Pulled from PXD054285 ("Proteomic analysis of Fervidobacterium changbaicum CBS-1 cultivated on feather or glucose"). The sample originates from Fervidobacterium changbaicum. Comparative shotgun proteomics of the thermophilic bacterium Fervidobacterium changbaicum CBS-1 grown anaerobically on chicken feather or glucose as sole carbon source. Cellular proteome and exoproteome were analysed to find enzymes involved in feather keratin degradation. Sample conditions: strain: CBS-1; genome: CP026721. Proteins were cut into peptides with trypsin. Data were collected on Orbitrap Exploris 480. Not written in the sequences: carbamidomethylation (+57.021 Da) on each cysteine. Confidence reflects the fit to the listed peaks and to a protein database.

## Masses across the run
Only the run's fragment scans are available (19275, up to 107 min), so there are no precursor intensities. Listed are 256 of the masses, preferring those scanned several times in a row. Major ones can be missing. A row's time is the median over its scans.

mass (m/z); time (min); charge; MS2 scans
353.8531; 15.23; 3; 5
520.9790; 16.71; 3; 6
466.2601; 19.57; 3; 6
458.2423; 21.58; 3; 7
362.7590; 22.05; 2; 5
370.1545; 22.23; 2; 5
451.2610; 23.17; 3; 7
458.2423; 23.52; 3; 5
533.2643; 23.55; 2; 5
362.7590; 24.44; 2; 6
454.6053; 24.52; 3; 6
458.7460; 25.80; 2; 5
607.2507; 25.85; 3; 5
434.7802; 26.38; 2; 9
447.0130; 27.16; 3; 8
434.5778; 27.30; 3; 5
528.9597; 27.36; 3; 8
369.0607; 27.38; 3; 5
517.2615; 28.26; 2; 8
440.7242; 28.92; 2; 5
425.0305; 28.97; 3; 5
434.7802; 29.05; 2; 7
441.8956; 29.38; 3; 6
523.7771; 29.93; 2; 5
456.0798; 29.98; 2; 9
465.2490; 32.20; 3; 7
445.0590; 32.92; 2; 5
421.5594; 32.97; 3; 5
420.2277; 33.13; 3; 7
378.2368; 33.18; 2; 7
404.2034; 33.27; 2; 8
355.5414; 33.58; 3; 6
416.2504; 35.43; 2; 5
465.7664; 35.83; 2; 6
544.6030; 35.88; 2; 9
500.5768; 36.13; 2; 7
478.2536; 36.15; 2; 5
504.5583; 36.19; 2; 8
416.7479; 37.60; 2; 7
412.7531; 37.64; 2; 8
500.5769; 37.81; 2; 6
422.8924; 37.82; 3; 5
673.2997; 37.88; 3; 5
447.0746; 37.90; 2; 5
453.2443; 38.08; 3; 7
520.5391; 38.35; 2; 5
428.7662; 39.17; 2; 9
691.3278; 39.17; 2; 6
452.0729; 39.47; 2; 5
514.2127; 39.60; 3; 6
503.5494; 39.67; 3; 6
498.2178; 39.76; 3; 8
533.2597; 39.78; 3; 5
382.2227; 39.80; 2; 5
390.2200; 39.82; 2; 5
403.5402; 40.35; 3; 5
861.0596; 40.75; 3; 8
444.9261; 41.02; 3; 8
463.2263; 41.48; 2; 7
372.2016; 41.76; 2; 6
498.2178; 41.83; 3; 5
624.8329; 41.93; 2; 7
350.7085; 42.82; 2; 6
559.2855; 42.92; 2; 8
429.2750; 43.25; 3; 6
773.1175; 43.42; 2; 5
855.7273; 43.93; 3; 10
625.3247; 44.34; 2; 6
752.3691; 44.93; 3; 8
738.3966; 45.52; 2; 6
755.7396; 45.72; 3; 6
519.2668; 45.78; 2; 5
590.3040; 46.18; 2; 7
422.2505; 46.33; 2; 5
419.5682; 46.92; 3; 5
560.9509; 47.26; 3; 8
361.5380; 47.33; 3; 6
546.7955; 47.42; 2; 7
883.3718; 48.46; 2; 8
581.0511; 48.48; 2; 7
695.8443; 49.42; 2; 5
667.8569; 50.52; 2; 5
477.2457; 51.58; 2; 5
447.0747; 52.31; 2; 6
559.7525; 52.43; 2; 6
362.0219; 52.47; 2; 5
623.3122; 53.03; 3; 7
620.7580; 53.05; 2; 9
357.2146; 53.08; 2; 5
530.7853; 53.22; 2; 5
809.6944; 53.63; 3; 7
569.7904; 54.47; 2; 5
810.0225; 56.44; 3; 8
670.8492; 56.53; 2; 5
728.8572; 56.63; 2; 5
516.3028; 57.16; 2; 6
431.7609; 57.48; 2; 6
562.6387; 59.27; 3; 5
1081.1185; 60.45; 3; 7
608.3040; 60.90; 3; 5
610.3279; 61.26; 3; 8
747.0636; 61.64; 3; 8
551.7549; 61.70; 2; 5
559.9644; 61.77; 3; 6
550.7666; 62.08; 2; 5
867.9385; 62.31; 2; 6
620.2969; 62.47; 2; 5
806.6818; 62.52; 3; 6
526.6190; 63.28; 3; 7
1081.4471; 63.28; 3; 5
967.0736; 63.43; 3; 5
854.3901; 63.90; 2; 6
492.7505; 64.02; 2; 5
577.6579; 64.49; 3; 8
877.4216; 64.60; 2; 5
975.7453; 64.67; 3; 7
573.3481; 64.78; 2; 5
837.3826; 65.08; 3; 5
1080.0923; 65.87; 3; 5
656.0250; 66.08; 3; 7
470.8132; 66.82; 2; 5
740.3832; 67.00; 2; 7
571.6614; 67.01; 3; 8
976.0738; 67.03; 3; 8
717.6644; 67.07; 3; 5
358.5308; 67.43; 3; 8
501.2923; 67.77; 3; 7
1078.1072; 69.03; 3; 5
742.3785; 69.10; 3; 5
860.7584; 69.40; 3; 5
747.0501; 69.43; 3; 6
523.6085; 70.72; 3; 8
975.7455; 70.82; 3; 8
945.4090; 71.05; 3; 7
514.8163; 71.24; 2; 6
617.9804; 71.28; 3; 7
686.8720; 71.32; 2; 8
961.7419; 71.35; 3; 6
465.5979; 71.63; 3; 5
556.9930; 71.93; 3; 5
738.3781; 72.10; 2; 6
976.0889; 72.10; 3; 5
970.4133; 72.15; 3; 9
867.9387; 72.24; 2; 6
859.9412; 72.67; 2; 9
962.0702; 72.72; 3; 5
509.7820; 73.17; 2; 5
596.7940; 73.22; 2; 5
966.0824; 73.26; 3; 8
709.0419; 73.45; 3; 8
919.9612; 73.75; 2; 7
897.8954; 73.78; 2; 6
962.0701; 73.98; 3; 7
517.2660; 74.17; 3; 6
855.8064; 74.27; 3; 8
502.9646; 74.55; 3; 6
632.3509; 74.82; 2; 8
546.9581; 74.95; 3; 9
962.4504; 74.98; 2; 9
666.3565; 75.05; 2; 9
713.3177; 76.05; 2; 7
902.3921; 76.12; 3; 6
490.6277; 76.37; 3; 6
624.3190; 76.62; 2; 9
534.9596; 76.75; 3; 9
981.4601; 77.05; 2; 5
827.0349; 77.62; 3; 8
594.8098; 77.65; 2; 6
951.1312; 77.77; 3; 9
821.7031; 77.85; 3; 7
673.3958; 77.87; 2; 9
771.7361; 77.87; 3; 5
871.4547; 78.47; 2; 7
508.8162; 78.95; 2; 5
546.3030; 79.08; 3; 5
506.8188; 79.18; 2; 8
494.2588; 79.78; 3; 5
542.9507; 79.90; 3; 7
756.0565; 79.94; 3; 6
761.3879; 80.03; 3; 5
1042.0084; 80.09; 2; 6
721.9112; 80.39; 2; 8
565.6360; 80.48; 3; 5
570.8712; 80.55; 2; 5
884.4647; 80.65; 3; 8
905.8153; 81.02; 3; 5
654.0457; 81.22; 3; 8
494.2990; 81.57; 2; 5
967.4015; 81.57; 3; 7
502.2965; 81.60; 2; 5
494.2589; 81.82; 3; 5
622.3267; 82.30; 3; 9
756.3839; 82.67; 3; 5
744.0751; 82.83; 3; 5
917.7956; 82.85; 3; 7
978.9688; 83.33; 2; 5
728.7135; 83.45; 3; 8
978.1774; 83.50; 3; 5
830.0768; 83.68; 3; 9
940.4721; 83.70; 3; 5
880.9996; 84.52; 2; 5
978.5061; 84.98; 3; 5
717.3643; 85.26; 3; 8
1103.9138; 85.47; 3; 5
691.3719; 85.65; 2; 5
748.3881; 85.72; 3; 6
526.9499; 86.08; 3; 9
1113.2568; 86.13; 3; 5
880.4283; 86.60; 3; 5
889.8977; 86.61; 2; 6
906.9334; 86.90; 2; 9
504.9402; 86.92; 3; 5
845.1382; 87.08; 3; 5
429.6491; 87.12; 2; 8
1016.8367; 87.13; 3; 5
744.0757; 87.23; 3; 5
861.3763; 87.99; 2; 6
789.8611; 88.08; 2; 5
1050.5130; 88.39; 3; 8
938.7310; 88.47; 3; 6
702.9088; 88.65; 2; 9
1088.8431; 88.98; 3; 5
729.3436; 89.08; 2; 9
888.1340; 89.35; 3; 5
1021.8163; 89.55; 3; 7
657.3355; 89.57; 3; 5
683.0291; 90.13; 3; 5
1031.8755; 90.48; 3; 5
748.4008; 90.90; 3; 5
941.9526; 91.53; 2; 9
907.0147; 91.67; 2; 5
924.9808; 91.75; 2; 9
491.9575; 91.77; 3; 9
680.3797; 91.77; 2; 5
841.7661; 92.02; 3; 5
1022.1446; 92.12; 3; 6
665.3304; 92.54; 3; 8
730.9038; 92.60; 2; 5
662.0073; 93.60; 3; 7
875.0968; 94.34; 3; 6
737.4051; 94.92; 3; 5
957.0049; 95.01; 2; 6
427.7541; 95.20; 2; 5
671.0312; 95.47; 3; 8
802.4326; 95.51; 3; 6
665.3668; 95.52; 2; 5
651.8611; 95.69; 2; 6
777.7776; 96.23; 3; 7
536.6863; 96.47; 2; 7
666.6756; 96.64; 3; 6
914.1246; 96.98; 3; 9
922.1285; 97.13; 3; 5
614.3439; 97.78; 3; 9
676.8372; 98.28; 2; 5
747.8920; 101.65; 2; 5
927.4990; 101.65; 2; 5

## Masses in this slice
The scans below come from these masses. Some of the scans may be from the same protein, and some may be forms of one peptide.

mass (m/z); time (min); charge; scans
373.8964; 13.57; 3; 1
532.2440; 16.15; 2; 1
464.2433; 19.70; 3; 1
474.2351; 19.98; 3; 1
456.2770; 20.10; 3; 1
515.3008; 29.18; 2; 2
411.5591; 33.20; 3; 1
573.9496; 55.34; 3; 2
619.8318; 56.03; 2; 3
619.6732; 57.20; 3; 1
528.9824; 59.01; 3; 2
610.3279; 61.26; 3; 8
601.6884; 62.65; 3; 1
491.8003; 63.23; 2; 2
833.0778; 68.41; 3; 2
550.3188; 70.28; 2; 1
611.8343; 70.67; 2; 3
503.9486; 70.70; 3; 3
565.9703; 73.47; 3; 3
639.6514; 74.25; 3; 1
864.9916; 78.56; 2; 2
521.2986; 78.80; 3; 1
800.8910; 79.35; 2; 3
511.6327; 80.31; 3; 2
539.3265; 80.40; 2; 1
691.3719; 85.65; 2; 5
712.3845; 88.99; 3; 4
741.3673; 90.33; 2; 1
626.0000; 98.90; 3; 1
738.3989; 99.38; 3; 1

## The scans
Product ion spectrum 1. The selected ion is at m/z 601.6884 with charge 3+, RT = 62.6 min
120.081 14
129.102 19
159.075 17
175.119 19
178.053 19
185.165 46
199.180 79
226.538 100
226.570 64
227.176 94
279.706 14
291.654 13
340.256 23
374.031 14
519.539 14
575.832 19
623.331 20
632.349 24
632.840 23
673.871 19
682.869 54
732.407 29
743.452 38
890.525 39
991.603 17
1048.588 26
First choice: ILLVTGGTGTFGNAVVKR
Reliability: highly likely
Fragment matches:
| m/z | ion |
|---|---|
| 120.081 | immonium F |
| 159.075 | int(TG) |
| 175.119 | y1 |
| 199.180 | a2 |
| 227.176 | b2 |
| 340.256 | b3 |
| 623.331 | y13-H2O(2+) |
| 632.349 | y13(2+) |
| 673.871 | y14-H2O(2+) |
| 682.869 | y14(2+) |
| 732.407 | y15(2+) |
| 743.452 | y7 |
| 890.525 | y8 |
| 1048.588 | y10 |

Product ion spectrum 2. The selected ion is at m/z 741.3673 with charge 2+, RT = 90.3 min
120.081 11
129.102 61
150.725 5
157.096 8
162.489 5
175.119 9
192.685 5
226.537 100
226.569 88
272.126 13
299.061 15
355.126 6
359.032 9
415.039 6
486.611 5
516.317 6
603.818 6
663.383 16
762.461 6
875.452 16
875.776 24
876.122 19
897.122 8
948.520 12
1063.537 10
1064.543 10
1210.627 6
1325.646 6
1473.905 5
First choice: GVDFDDAVFVIER
Reliability: almost certain
Fragment matches:
| m/z | ion |
|---|---|
| 120.081 | immonium F |
| 129.102 | a2 |
| 157.096 | b2 |
| 175.119 | y1 |
| 272.126 | b3 |
| 516.317 | y4 |
| 663.383 | y5 |
| 762.461 | y6 |
| 948.520 | y8 |
| 1063.537 | y9 |
| 1064.543 | y9 iso1 |
| 1210.627 | y10 |
| 1325.646 | y11 |

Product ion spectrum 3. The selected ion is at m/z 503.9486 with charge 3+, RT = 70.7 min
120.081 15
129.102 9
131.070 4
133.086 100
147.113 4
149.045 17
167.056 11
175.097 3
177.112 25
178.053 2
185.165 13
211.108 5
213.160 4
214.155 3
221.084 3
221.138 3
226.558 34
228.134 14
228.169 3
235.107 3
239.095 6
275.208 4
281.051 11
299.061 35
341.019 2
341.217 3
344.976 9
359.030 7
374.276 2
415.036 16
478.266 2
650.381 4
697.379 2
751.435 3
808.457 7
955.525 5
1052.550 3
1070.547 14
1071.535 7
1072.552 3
First choice: VQLVDFGTFEVKK
Reliability: almost certain
Fragment matches:
| m/z | ion |
|---|---|
| 120.081 | immonium F |
| 129.102 | y1-H2O |
| 147.113 | y1 |
| 211.108 | b2-NH3 |
| 228.134 | b2 |
| 275.208 | y2 |
| 341.217 | b3 |
| 374.276 | y3 |
| 478.266 | y8(2+) |
| 650.381 | y5 |
| 751.435 | y6 |
| 808.457 | y7 |
| 955.525 | y8 |
| 1052.550 | y9-H2O |
| 1070.547 | y9 |

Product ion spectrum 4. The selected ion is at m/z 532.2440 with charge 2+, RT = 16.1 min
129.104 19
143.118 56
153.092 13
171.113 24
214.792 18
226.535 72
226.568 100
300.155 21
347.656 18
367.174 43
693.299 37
First choice: AVEAPNDPNH
Reliability: highly likely
Fragment matches:
| m/z | ion |
|---|---|
| 143.118 | a2 |
| 171.113 | b2 |
| 300.155 | b3 |
| 367.174 | y3 |
| 693.299 | y6 |

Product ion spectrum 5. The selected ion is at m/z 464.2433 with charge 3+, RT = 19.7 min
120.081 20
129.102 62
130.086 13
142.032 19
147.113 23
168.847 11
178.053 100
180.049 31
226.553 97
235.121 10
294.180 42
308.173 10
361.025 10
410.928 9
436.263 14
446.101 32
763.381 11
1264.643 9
First choice: KAVHIM[Oxidation]ATGGDFK
Reliability: highly likely
Fragment matches:
| m/z | ion |
|---|---|
| 120.081 | immonium F |
| 129.102 | y1-H2O |
| 130.086 | y1-NH3 |
| 147.113 | y1 |
| 294.180 | y2 |
| 308.173 | int(AVH) |
| 436.263 | b4 |

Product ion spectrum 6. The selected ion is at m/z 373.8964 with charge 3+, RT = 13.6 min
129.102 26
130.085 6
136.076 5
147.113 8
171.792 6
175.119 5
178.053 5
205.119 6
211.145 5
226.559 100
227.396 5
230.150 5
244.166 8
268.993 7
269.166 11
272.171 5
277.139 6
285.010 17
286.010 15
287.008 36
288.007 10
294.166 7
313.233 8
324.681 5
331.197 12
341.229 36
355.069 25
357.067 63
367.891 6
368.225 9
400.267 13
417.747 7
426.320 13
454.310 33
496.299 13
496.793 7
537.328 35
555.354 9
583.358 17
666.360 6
First choice: RLALEHRPK
Reliability: almost certain
Fragment matches:
| m/z | ion |
|---|---|
| 129.102 | y1-H2O |
| 130.085 | y1-NH3 |
| 147.113 | y1 |
| 244.166 | y2 |
| 269.166 | y4(2+) |
| 313.233 | a3 |
| 324.681 | y5-H2O(2+) |
| 341.229 | b3 |
| 367.891 | prec-H2O(3+) |
| 368.225 | prec-NH3(3+) |
| 400.267 | y3 |
| 426.320 | a4 |
| 454.310 | b4 |
| 537.328 | y4 |
| 583.358 | b5 |
| 666.360 | y5 |

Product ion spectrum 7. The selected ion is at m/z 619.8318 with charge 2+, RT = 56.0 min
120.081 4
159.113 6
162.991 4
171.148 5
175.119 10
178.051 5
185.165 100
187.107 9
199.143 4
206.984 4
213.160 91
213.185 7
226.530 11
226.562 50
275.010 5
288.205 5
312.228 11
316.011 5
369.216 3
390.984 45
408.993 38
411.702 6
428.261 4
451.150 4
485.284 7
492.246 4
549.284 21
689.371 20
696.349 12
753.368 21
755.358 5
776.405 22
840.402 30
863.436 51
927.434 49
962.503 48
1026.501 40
First choice: LVVSSGFGGM[Oxidation]LR
Reliability: almost certain
Fragment matches:
| m/z | ion |
|---|---|
| 120.081 | immonium F |
| 159.113 | int(VS-CO) |
| 171.148 | int(VV-CO) |
| 175.119 | y1 |
| 185.165 | a2 |
| 187.107 | int(VS) |
| 199.143 | int(VV) |
| 213.160 | b2 |
| 288.205 | y2 |
| 312.228 | b3 |
| 411.702 | y8-H2O(2+) |
| 428.261 | y4-CH4SO |
| 485.284 | y5-CH4SO |
| 549.284 | y5 |
| 689.371 | y7-CH4SO |
| 696.349 | y6 |
| 753.368 | y7 |
| 776.405 | y8-CH4SO |
| 840.402 | y8 |
| 863.436 | y9-CH4SO |
| 927.434 | y9 |
| 962.503 | y10-CH4SO |
| 1026.501 | y10 |

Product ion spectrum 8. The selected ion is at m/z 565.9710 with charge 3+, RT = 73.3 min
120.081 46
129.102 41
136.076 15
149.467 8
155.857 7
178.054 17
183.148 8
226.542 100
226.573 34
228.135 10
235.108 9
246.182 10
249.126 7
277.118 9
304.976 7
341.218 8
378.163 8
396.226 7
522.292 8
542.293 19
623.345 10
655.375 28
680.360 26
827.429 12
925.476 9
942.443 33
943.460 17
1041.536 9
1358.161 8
First choice: GEKVQLVDFGTFEVK
Reliability: almost certain
Fragment matches:
| m/z | ion |
|---|---|
| 120.081 | immonium F |
| 129.102 | y1-H2O |
| 246.182 | y2 |
| 341.218 | int(VQL) |
| 378.163 | int(TFE) |
| 396.226 | b4-H2O |
| 522.292 | y4 |
| 542.293 | b5 |
| 623.345 | y5 |
| 655.375 | b6 |
| 680.360 | y6 |
| 827.429 | y7 |
| 942.443 | y8 |
| 1041.536 | y9 |

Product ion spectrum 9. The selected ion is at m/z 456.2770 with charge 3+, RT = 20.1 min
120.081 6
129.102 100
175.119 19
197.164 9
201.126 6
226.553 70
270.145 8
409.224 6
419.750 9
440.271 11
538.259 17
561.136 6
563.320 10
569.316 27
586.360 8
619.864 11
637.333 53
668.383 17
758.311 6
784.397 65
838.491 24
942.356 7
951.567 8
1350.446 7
First choice: KLSSLGLVEHKR
Reliability: almost certain
Fragment matches:
| m/z | ion |
|---|---|
| 175.119 | y1 |
| 419.750 | y7(2+) |
| 440.271 | y3 |
| 563.320 | y10(2+) |
| 569.316 | y4 |
| 586.360 | b6 |
| 619.864 | y11(2+) |
| 668.383 | y5 |
| 838.491 | y7 |
| 951.567 | y8 |

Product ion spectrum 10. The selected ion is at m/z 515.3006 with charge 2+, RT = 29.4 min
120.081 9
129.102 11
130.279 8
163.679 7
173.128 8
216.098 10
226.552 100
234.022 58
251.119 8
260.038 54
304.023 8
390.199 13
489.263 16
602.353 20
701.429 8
First choice: LSQVIVDQK
Reliability: almost certain
Fragment matches:
| m/z | ion |
|---|---|
| 129.102 | y1-H2O |
| 173.128 | a2 |
| 390.199 | y3 |
| 489.263 | y4 |
| 602.353 | y5 |
| 701.429 | y6 |

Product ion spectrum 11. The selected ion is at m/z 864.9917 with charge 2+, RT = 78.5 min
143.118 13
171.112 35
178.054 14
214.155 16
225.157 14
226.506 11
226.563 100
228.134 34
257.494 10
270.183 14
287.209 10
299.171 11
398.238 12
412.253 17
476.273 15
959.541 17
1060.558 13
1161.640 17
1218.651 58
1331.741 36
First choice: VAVQLGTTGDLVVSEIK
Reliability: highly likely
Fragment matches:
| m/z | ion |
|---|---|
| 143.118 | a2 |
| 171.112 | b2 |
| 228.134 | int(VQ) |
| 270.183 | b3 |
| 299.171 | int(AVQ) |
| 398.238 | b4 |
| 412.253 | int(AVQL) |
| 476.273 | y4 |
| 959.541 | y9 |
| 1161.640 | y11 |
| 1218.651 | y12 |
| 1331.741 | y13 |

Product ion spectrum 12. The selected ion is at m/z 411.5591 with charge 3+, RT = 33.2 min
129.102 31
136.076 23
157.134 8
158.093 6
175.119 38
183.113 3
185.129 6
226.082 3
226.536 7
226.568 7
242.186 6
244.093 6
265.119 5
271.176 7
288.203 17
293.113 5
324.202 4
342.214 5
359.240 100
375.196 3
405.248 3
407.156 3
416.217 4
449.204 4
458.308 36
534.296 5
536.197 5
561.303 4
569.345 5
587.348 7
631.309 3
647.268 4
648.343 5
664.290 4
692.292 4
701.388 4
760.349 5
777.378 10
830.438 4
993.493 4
First choice: ANYDPLTVALR
Reliability: highly likely
Fragment matches:
| m/z | ion |
|---|---|
| 136.076 | immonium Y |
| 157.134 | int(AL-CO) |
| 158.093 | a2 |
| 175.119 | y1 |
| 185.129 | int(AL) |
| 271.176 | y2-NH3 |
| 288.203 | y2 |
| 342.214 | y3-NH3 |
| 359.240 | y3 |
| 458.308 | y4 |

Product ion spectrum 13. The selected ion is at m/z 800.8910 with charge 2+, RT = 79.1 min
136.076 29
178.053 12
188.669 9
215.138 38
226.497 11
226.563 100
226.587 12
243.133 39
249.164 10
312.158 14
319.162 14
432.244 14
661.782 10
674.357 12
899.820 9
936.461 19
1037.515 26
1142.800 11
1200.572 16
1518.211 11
First choice: LESAYTFDIEIDGK
Reliability: highly likely
Fragment matches:
| m/z | ion |
|---|---|
| 136.076 | immonium Y |
| 215.138 | a2 |
| 243.133 | b2 |
| 312.158 | b3-H2O |
| 319.162 | y3 |
| 432.244 | y4 |
| 936.461 | y8 |
| 1037.515 | y9 |
| 1200.572 | y10 |

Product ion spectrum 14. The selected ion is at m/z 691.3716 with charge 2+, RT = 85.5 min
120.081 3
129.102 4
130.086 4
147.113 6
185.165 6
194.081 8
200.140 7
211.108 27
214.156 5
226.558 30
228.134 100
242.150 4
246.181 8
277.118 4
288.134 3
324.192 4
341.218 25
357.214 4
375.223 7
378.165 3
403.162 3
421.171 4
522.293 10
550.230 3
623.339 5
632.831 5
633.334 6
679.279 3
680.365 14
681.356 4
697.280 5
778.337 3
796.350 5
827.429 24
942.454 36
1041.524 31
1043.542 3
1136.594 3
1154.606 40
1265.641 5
Compared with scan 3, this peptide measures about 128.10 Da lighter. Shared peaks include that scan's b2, b3 and y1. Shifted by that mass: that scan's y3 to 246.181 (y2 here), y5 to 522.293 (y4 here), y6 to 623.339 (y5 here), y7 to 680.365 (y6 here), y8 to 827.429 (y7 here).
First choice: VQLVDFGTFEVK
Reliability: almost certain
Fragment matches:
| m/z | ion |
|---|---|
| 120.081 | immonium F |
| 129.102 | y1-H2O |
| 130.086 | y1-NH3 |
| 147.113 | y1 |
| 200.140 | a2 |
| 211.108 | b2-NH3 |
| 214.156 | int(QL-CO) |
| 228.134 | b2 |
| 242.150 | int(QL) |
| 246.181 | y2 |
| 277.118 | int(FE) |
| 324.192 | b3-NH3 |
| 341.218 | b3 |
| 357.214 | y3-H2O |
| 375.223 | y3 |
| 378.165 | int(TFE) |
| 421.171 | int(DFGT) |
| 522.293 | y4 |
| 623.339 | y5 |
| 632.831 | y11-H2O(2+) |
| 633.334 | y11-H2O(2+) iso1 |
| 680.365 | y6 |
| 827.429 | y7 |
| 942.454 | y8 |
| 1041.524 | y9 |
| 1136.594 | y10-H2O |
| 1154.606 | y10 |
| 1265.641 | y11-NH3 |

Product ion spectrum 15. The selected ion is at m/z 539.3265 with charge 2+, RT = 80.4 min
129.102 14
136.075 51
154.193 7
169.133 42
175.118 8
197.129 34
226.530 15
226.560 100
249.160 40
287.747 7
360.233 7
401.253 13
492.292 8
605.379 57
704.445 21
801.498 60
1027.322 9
First choice: YLPVIFVAR
Reliability: almost certain
Fragment matches:
| m/z | ion |
|---|---|
| 136.075 | immonium Y |
| 169.133 | int(PV-CO) |
| 175.118 | y1 |
| 197.129 | int(PV) |
| 249.160 | a2 |
| 401.253 | y7(2+) |
| 492.292 | y4 |
| 605.379 | y5 |
| 704.445 | y6 |
| 801.498 | y7 |

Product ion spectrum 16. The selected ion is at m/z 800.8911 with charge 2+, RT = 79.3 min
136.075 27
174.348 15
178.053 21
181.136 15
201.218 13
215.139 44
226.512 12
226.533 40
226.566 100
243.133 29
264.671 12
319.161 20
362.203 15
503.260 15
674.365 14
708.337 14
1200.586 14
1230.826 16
Same precursor as scan 13 and at about the same time. Shared peaks include scan 13's b2, y3 and y10.
First choice: LESAYTFDIEIDGK
Reliability: highly likely
Fragment matches:
| m/z | ion |
|---|---|
| 136.075 | immonium Y |
| 215.139 | a2 |
| 243.133 | b2 |
| 319.161 | y3 |
| 674.365 | y6 |
| 1200.586 | y10 |

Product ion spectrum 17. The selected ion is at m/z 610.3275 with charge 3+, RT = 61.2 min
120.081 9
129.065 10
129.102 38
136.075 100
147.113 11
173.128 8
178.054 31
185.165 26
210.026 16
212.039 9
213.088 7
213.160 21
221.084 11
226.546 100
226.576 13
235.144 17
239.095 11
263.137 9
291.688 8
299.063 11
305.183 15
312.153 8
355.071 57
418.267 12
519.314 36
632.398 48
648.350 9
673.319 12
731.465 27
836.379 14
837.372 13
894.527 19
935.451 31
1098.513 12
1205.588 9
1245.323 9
First choice: GAAEKSEYVYVITISAK
Reliability: almost certain
Fragment matches:
| m/z | ion |
|---|---|
| 129.065 | b2 |
| 129.102 | y1-H2O |
| 136.075 | immonium Y |
| 147.113 | y1 |
| 185.165 | int(VI-CO) |
| 213.160 | int(VI) |
| 305.183 | y3 |
| 418.267 | y4 |
| 519.314 | y5 |
| 632.398 | y6 |
| 673.319 | b7 |
| 731.465 | y7 |
| 836.379 | b8 |
| 894.527 | y8 |
| 935.451 | b9 |
| 1098.513 | b10 |

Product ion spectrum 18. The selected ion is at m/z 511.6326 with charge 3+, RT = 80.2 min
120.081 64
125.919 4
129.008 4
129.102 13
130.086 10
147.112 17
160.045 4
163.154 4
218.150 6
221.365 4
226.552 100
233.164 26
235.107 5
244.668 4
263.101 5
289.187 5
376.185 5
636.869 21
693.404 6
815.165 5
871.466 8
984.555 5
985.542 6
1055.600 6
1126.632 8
First choice: FIDFILRPEIAAK
Reliability: almost certain
Fragment matches:
| m/z | ion |
|---|---|
| 120.081 | immonium F |
| 129.102 | y1-H2O |
| 130.086 | y1-NH3 |
| 147.112 | y1 |
| 218.150 | y2 |
| 233.164 | a2 |
| 235.107 | int(DF-CO) |
| 263.101 | int(DF) |
| 289.187 | y3 |
| 376.185 | b3 |
| 636.869 | y11(2+) |
| 693.404 | y12(2+) |
| 984.555 | b8-H2O |
| 985.542 | b8-NH3 |

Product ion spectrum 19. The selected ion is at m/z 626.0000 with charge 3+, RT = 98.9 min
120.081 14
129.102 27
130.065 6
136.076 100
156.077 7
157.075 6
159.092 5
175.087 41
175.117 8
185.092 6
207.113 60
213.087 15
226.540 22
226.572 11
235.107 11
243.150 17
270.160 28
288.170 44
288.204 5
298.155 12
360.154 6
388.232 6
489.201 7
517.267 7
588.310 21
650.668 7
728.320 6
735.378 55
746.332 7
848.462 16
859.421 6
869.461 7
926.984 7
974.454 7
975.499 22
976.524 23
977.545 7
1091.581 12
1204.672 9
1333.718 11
First choice: VLNDEFGIVTGYLVTVH
Reliability: less likely
Close rivals: AYFNWINSRGGIHGRK (less likely)
The fragments do not clearly separate these candidates.
Fragment matches (first sequence):
| m/z | ion |
|---|---|
| 120.081 | immonium F |
| 136.076 | immonium Y |
| 156.077 | y1 |
| 517.267 | y14(3+) |

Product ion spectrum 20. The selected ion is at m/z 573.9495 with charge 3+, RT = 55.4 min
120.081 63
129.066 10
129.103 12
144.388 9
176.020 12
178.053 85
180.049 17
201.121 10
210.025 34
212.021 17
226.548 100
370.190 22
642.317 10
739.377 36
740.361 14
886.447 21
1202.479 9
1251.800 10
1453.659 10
First choice: AGGTGYDIVFPSGDHVK
Reliability: highly likely
Fragment matches:
| m/z | ion |
|---|---|
| 120.081 | immonium F |
| 129.066 | b2 |
| 129.103 | y1-H2O |
| 370.190 | y7(2+) |
| 642.317 | y6 |
| 739.377 | y7 |
| 886.447 | y8 |

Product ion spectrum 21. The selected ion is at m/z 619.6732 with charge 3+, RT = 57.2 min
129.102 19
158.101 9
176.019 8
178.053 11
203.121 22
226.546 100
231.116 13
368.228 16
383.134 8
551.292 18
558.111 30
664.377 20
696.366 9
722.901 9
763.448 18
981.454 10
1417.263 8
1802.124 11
First choice: MVLAHADDKIVLGGYVR
Reliability: highly likely
Fragment matches:
| m/z | ion |
|---|---|
| 203.121 | a2 |
| 231.116 | b2 |
| 551.292 | y5 |
| 664.377 | y6 |
| 763.448 | y7 |

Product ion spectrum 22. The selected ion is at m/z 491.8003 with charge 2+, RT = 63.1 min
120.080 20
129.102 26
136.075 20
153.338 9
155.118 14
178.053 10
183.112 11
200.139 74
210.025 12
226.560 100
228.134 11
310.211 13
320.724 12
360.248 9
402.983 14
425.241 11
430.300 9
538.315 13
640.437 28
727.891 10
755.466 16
First choice: NIDPLVLAK
Reliability: highly likely
Fragment matches:
| m/z | ion |
|---|---|
| 129.102 | y1-H2O |
| 200.139 | a2 |
| 228.134 | b2 |
| 310.211 | int(PLV) |
| 320.724 | y6(2+) |
| 425.241 | int(DPLV) |
| 430.300 | y4 |
| 640.437 | y6 |
| 755.466 | y7 |

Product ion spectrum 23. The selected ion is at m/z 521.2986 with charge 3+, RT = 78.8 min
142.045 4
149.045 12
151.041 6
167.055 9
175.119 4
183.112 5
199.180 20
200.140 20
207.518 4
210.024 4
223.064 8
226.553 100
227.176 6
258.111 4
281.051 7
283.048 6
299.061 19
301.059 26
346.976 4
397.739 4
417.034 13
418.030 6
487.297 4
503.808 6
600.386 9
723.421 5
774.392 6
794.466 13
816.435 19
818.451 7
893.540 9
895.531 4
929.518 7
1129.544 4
First choice: NLQEAIVAAHNLLR
Reliability: highly likely
Fragment matches:
| m/z | ion |
|---|---|
| 175.119 | y1 |
| 200.140 | a2 |
| 397.739 | y7(2+) |
| 503.808 | y9(2+) |
| 723.421 | y6 |
| 794.466 | y7 |
| 893.540 | y8 |

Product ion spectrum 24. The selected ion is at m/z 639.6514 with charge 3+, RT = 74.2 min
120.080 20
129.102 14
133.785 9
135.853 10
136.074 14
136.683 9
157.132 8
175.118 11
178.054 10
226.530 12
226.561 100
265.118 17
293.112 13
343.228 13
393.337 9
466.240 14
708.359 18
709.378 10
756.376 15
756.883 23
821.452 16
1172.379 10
First choice: EYIFENGDKIEIFSGR
Reliability: highly likely
Fragment matches:
| m/z | ion |
|---|---|
| 120.080 | immonium F |
| 136.074 | immonium Y |
| 175.118 | y1 |
| 265.118 | a2 |
| 293.112 | b2 |
| 466.240 | y4 |
| 708.359 | y6 |
| 756.376 | y13(2+) |
| 756.883 | y13(2+) iso1 |
| 821.452 | y7 |

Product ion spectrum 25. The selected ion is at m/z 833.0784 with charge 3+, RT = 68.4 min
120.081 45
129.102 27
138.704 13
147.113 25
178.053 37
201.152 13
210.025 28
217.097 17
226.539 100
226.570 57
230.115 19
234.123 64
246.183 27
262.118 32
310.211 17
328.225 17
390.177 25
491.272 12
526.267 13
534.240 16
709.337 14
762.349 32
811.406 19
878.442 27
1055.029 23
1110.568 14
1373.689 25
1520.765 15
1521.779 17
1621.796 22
First choice: NFQGATGSITFDENGDAVKDAIVK
Reliability: highly likely
Fragment matches:
| m/z | ion |
|---|---|
| 120.081 | immonium F |
| 129.102 | y1-H2O |
| 147.113 | y1 |
| 230.115 | int(GAT) |
| 234.123 | a2 |
| 246.183 | y2 |
| 262.118 | b2 |
| 390.177 | b3 |
| 811.406 | y15(2+) |
| 1373.689 | y13 |
| 1520.765 | y14 |
| 1521.779 | y14 iso1 |
| 1621.796 | y15 |

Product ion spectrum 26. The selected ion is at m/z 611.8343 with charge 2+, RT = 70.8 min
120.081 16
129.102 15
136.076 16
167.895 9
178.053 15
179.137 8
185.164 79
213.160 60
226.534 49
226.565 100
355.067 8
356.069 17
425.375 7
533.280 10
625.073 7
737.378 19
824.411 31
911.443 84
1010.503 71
Relative to scan 7, the neutral mass is about 16.00 Da lighter. Shared peaks include that scan's b2. Moved by the same mass: scan 7's y5 to 533.280, y7 to 737.378, y8 to 824.411, y9 to 911.443, y10 to 1010.503.
First choice: LVVSSGFGGMLR
Reliability: highly likely
Fragment matches:
| m/z | ion |
|---|---|
| 120.081 | immonium F |
| 185.164 | a2 |
| 213.160 | b2 |
| 533.280 | y5 |
| 737.378 | y7 |
| 824.411 | y8 |
| 911.443 | y9 |
| 1010.503 | y10 |

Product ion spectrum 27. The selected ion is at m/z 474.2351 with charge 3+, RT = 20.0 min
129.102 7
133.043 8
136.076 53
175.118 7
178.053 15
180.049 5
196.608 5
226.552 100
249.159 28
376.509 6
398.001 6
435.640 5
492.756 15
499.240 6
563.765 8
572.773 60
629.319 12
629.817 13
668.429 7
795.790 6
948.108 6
First choice: YLCGASRPGHFR
Reliability: highly likely
Fragment matches:
| m/z | ion |
|---|---|
| 133.043 | immonium C(cam) |
| 136.076 | immonium Y |
| 175.118 | y1 |
| 249.159 | a2 |
| 492.756 | y9(2+) |
| 499.240 | y4-NH3 |
| 563.765 | y10-H2O(2+) |
| 572.773 | y10(2+) |
| 629.319 | y11(2+) |
| 629.817 | y11(2+) iso1 |

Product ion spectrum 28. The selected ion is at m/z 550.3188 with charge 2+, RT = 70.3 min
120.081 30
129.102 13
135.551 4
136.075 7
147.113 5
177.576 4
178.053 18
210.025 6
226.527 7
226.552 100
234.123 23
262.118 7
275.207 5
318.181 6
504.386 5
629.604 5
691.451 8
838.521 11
First choice: NFFGLFVKK
Reliability: almost certain
Fragment matches:
| m/z | ion |
|---|---|
| 120.081 | immonium F |
| 129.102 | y1-H2O |
| 147.113 | y1 |
| 234.123 | a2 |
| 262.118 | b2 |
| 275.207 | y2 |
| 318.181 | int(FGL) |
| 691.451 | y6 |
| 838.521 | y7 |

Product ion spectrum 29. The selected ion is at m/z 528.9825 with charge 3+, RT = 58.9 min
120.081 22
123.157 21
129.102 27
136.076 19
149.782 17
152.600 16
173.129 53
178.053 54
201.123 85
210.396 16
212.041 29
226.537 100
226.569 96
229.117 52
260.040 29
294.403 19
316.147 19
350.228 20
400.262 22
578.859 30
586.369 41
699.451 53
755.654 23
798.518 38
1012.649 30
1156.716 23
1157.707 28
First choice: VESIGSTLVISVKPR
Reliability: almost certain
Fragment matches:
| m/z | ion |
|---|---|
| 201.123 | a2 |
| 229.117 | b2 |
| 316.147 | b3 |
| 350.228 | y6(2+) |
| 400.262 | y3 |
| 578.859 | y11(2+) |
| 586.369 | y5 |
| 699.451 | y6 |
| 798.518 | y7 |
| 1012.649 | y9 |
| 1156.716 | y11 |

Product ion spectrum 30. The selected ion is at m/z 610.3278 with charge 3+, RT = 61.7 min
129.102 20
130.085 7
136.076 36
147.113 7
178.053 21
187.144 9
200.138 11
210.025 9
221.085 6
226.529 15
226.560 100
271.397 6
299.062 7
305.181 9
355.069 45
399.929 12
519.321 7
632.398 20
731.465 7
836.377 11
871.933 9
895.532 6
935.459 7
The same precursor as scan 17. Shared peaks include that scan's b8, y1, y3, y6 and y7.
First choice: GAAEKSEYVYVITISAK
Reliability: highly likely
Fragment matches:
| m/z | ion |
|---|---|
| 129.102 | y1-H2O |
| 130.085 | y1-NH3 |
| 136.076 | immonium Y |
| 147.113 | y1 |
| 200.138 | y2-H2O |
| 305.181 | y3 |
| 632.398 | y6 |
| 731.465 | y7 |
| 836.377 | b8 |

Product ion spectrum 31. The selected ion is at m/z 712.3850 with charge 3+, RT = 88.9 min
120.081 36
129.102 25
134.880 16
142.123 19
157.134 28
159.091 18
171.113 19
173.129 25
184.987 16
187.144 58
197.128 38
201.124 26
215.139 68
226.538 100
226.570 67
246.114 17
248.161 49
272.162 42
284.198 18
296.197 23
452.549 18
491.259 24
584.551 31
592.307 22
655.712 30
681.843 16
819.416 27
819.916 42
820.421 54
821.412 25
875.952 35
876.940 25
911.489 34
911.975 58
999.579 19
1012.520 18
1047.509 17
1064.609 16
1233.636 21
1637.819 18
First choice: ITVAIFQEGDKIDITGWTK
Reliability: almost certain
Fragment matches:
| m/z | ion |
|---|---|
| 120.081 | immonium F |
| 129.102 | y1-H2O |
| 159.091 | immonium W |
| 171.113 | int(VA) |
| 173.129 | int(TV-CO) |
| 187.144 | a2 |
| 197.128 | b2-H2O |
| 201.124 | int(TV) |
| 215.139 | b2 |
| 248.161 | y2 |
| 272.162 | int(TVA) |
| 284.198 | int(VAI) |
| 296.197 | b3-H2O |
| 491.259 | y4 |
| 592.307 | y5 |
| 681.843 | y12(2+) |
| 819.416 | y14(2+) |
| 819.916 | y14(2+) iso1 |
| 820.421 | y7 |
| 875.952 | y15(2+) |
| 911.489 | y16(2+) |
| 1233.636 | y11 |
| 1637.819 | y14 |

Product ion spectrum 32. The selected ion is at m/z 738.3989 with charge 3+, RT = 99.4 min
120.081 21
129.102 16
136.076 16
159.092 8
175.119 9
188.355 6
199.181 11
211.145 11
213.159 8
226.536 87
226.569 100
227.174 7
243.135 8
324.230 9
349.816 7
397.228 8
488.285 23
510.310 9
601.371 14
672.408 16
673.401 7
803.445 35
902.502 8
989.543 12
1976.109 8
First choice: ILPIWIGACEASVMAIAIER
Reliability: highly likely
Fragment matches:
| m/z | ion |
|---|---|
| 159.092 | immonium W |
| 175.119 | y1 |
| 199.181 | a2 |
| 227.174 | b2 |
| 324.230 | b3 |
| 488.285 | y4 |
| 510.310 | int(LPIW) |
| 601.371 | y5 |
| 672.408 | y6 |
| 803.445 | y7 |
| 902.502 | y8 |
| 989.543 | y9 |

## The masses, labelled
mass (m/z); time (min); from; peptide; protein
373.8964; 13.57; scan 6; RLALEHRPK; -
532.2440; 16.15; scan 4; AVEAPNDPNH; -
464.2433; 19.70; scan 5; KAVHIM[Oxidation]ATGGDFK; -
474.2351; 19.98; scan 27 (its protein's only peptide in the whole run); YLCGASRPGHFR; panC (rests on one peptide)
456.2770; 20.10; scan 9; KLSSLGLVEHKR; -
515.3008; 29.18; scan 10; LSQVIVDQK; ABC transporter substrate-binding protein (A0ABX5QQT9)
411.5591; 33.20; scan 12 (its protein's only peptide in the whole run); ANYDPLTVALR; Regulatory protein RecX (A0ABX5QS11) (rests on one peptide)
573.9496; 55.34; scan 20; AGGTGYDIVFPSGDHVK; Spermidine/putrescine ABC transporter substrate-binding protein (A0AAE5XCF3)
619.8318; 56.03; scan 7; LVVSSGFGGM[Oxidation]LR; -
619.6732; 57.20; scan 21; MVLAHADDKIVLGGYVR; -
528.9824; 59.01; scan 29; VESIGSTLVISVKPR; -
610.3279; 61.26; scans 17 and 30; GAAEKSEYVYVITISAK; -
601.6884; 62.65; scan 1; ILLVTGGTGTFGNAVVKR; -
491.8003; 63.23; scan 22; NIDPLVLAK; Spermidine/putrescine ABC transporter substrate-binding protein (A0AAE5XCF3)
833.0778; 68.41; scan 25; NFQGATGSITFDENGDAVKDAIVK; -
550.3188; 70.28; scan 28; NFFGLFVKK; -
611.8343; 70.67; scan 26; LVVSSGFGGMLR; -
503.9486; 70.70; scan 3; VQLVDFGTFEVKK; HU family DNA-binding protein (A0ABX5QTF4)
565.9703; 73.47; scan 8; GEKVQLVDFGTFEVK; HU family DNA-binding protein (A0ABX5QTF4)
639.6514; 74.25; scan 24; EYIFENGDKIEIFSGR; -
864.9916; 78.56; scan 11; VAVQLGTTGDLVVSEIK; -
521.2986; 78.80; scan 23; NLQEAIVAAHNLLR; -
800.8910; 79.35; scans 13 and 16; LESAYTFDIEIDGK; -
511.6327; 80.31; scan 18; FIDFILRPEIAAK; Spermidine/putrescine ABC transporter substrate-binding protein (A0AAE5XCF3)
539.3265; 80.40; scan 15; YLPVIFVAR; ABC transporter substrate-binding protein (A0ABX5QQT9)
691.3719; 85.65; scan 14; VQLVDFGTFEVK; HU family DNA-binding protein (A0ABX5QTF4)
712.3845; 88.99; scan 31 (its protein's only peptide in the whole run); ITVAIFQEGDKIDITGWTK; rplC (rests on one peptide)
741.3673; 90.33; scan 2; GVDFDDAVFVIER; -
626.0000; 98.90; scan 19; VLNDEFGIVTGYLVTVH (only a guess); -
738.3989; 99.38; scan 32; ILPIWIGACEASVMAIAIER; -

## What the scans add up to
- Scans 3, 8 and 14: 3 peptides of HU family DNA-binding protein (CBS1_08035, A0ABX5QTF4). These scans cover residues 39-54 of its 91 residues.
- Scans 10 and 15: 2 peptides of ABC transporter substrate-binding protein (CBS1_02645, A0ABX5QQT9). These scans cover residues 222-230 and 550-558 of its 590 residues.
- Scans 18, 20 and 22: 3 peptides of Spermidine/putrescine ABC transporter substrate-binding protein (CBS1_06005, A0AAE5XCF3). These scans cover residues 61-77, 98-106 and 265-277 of its 331 residues.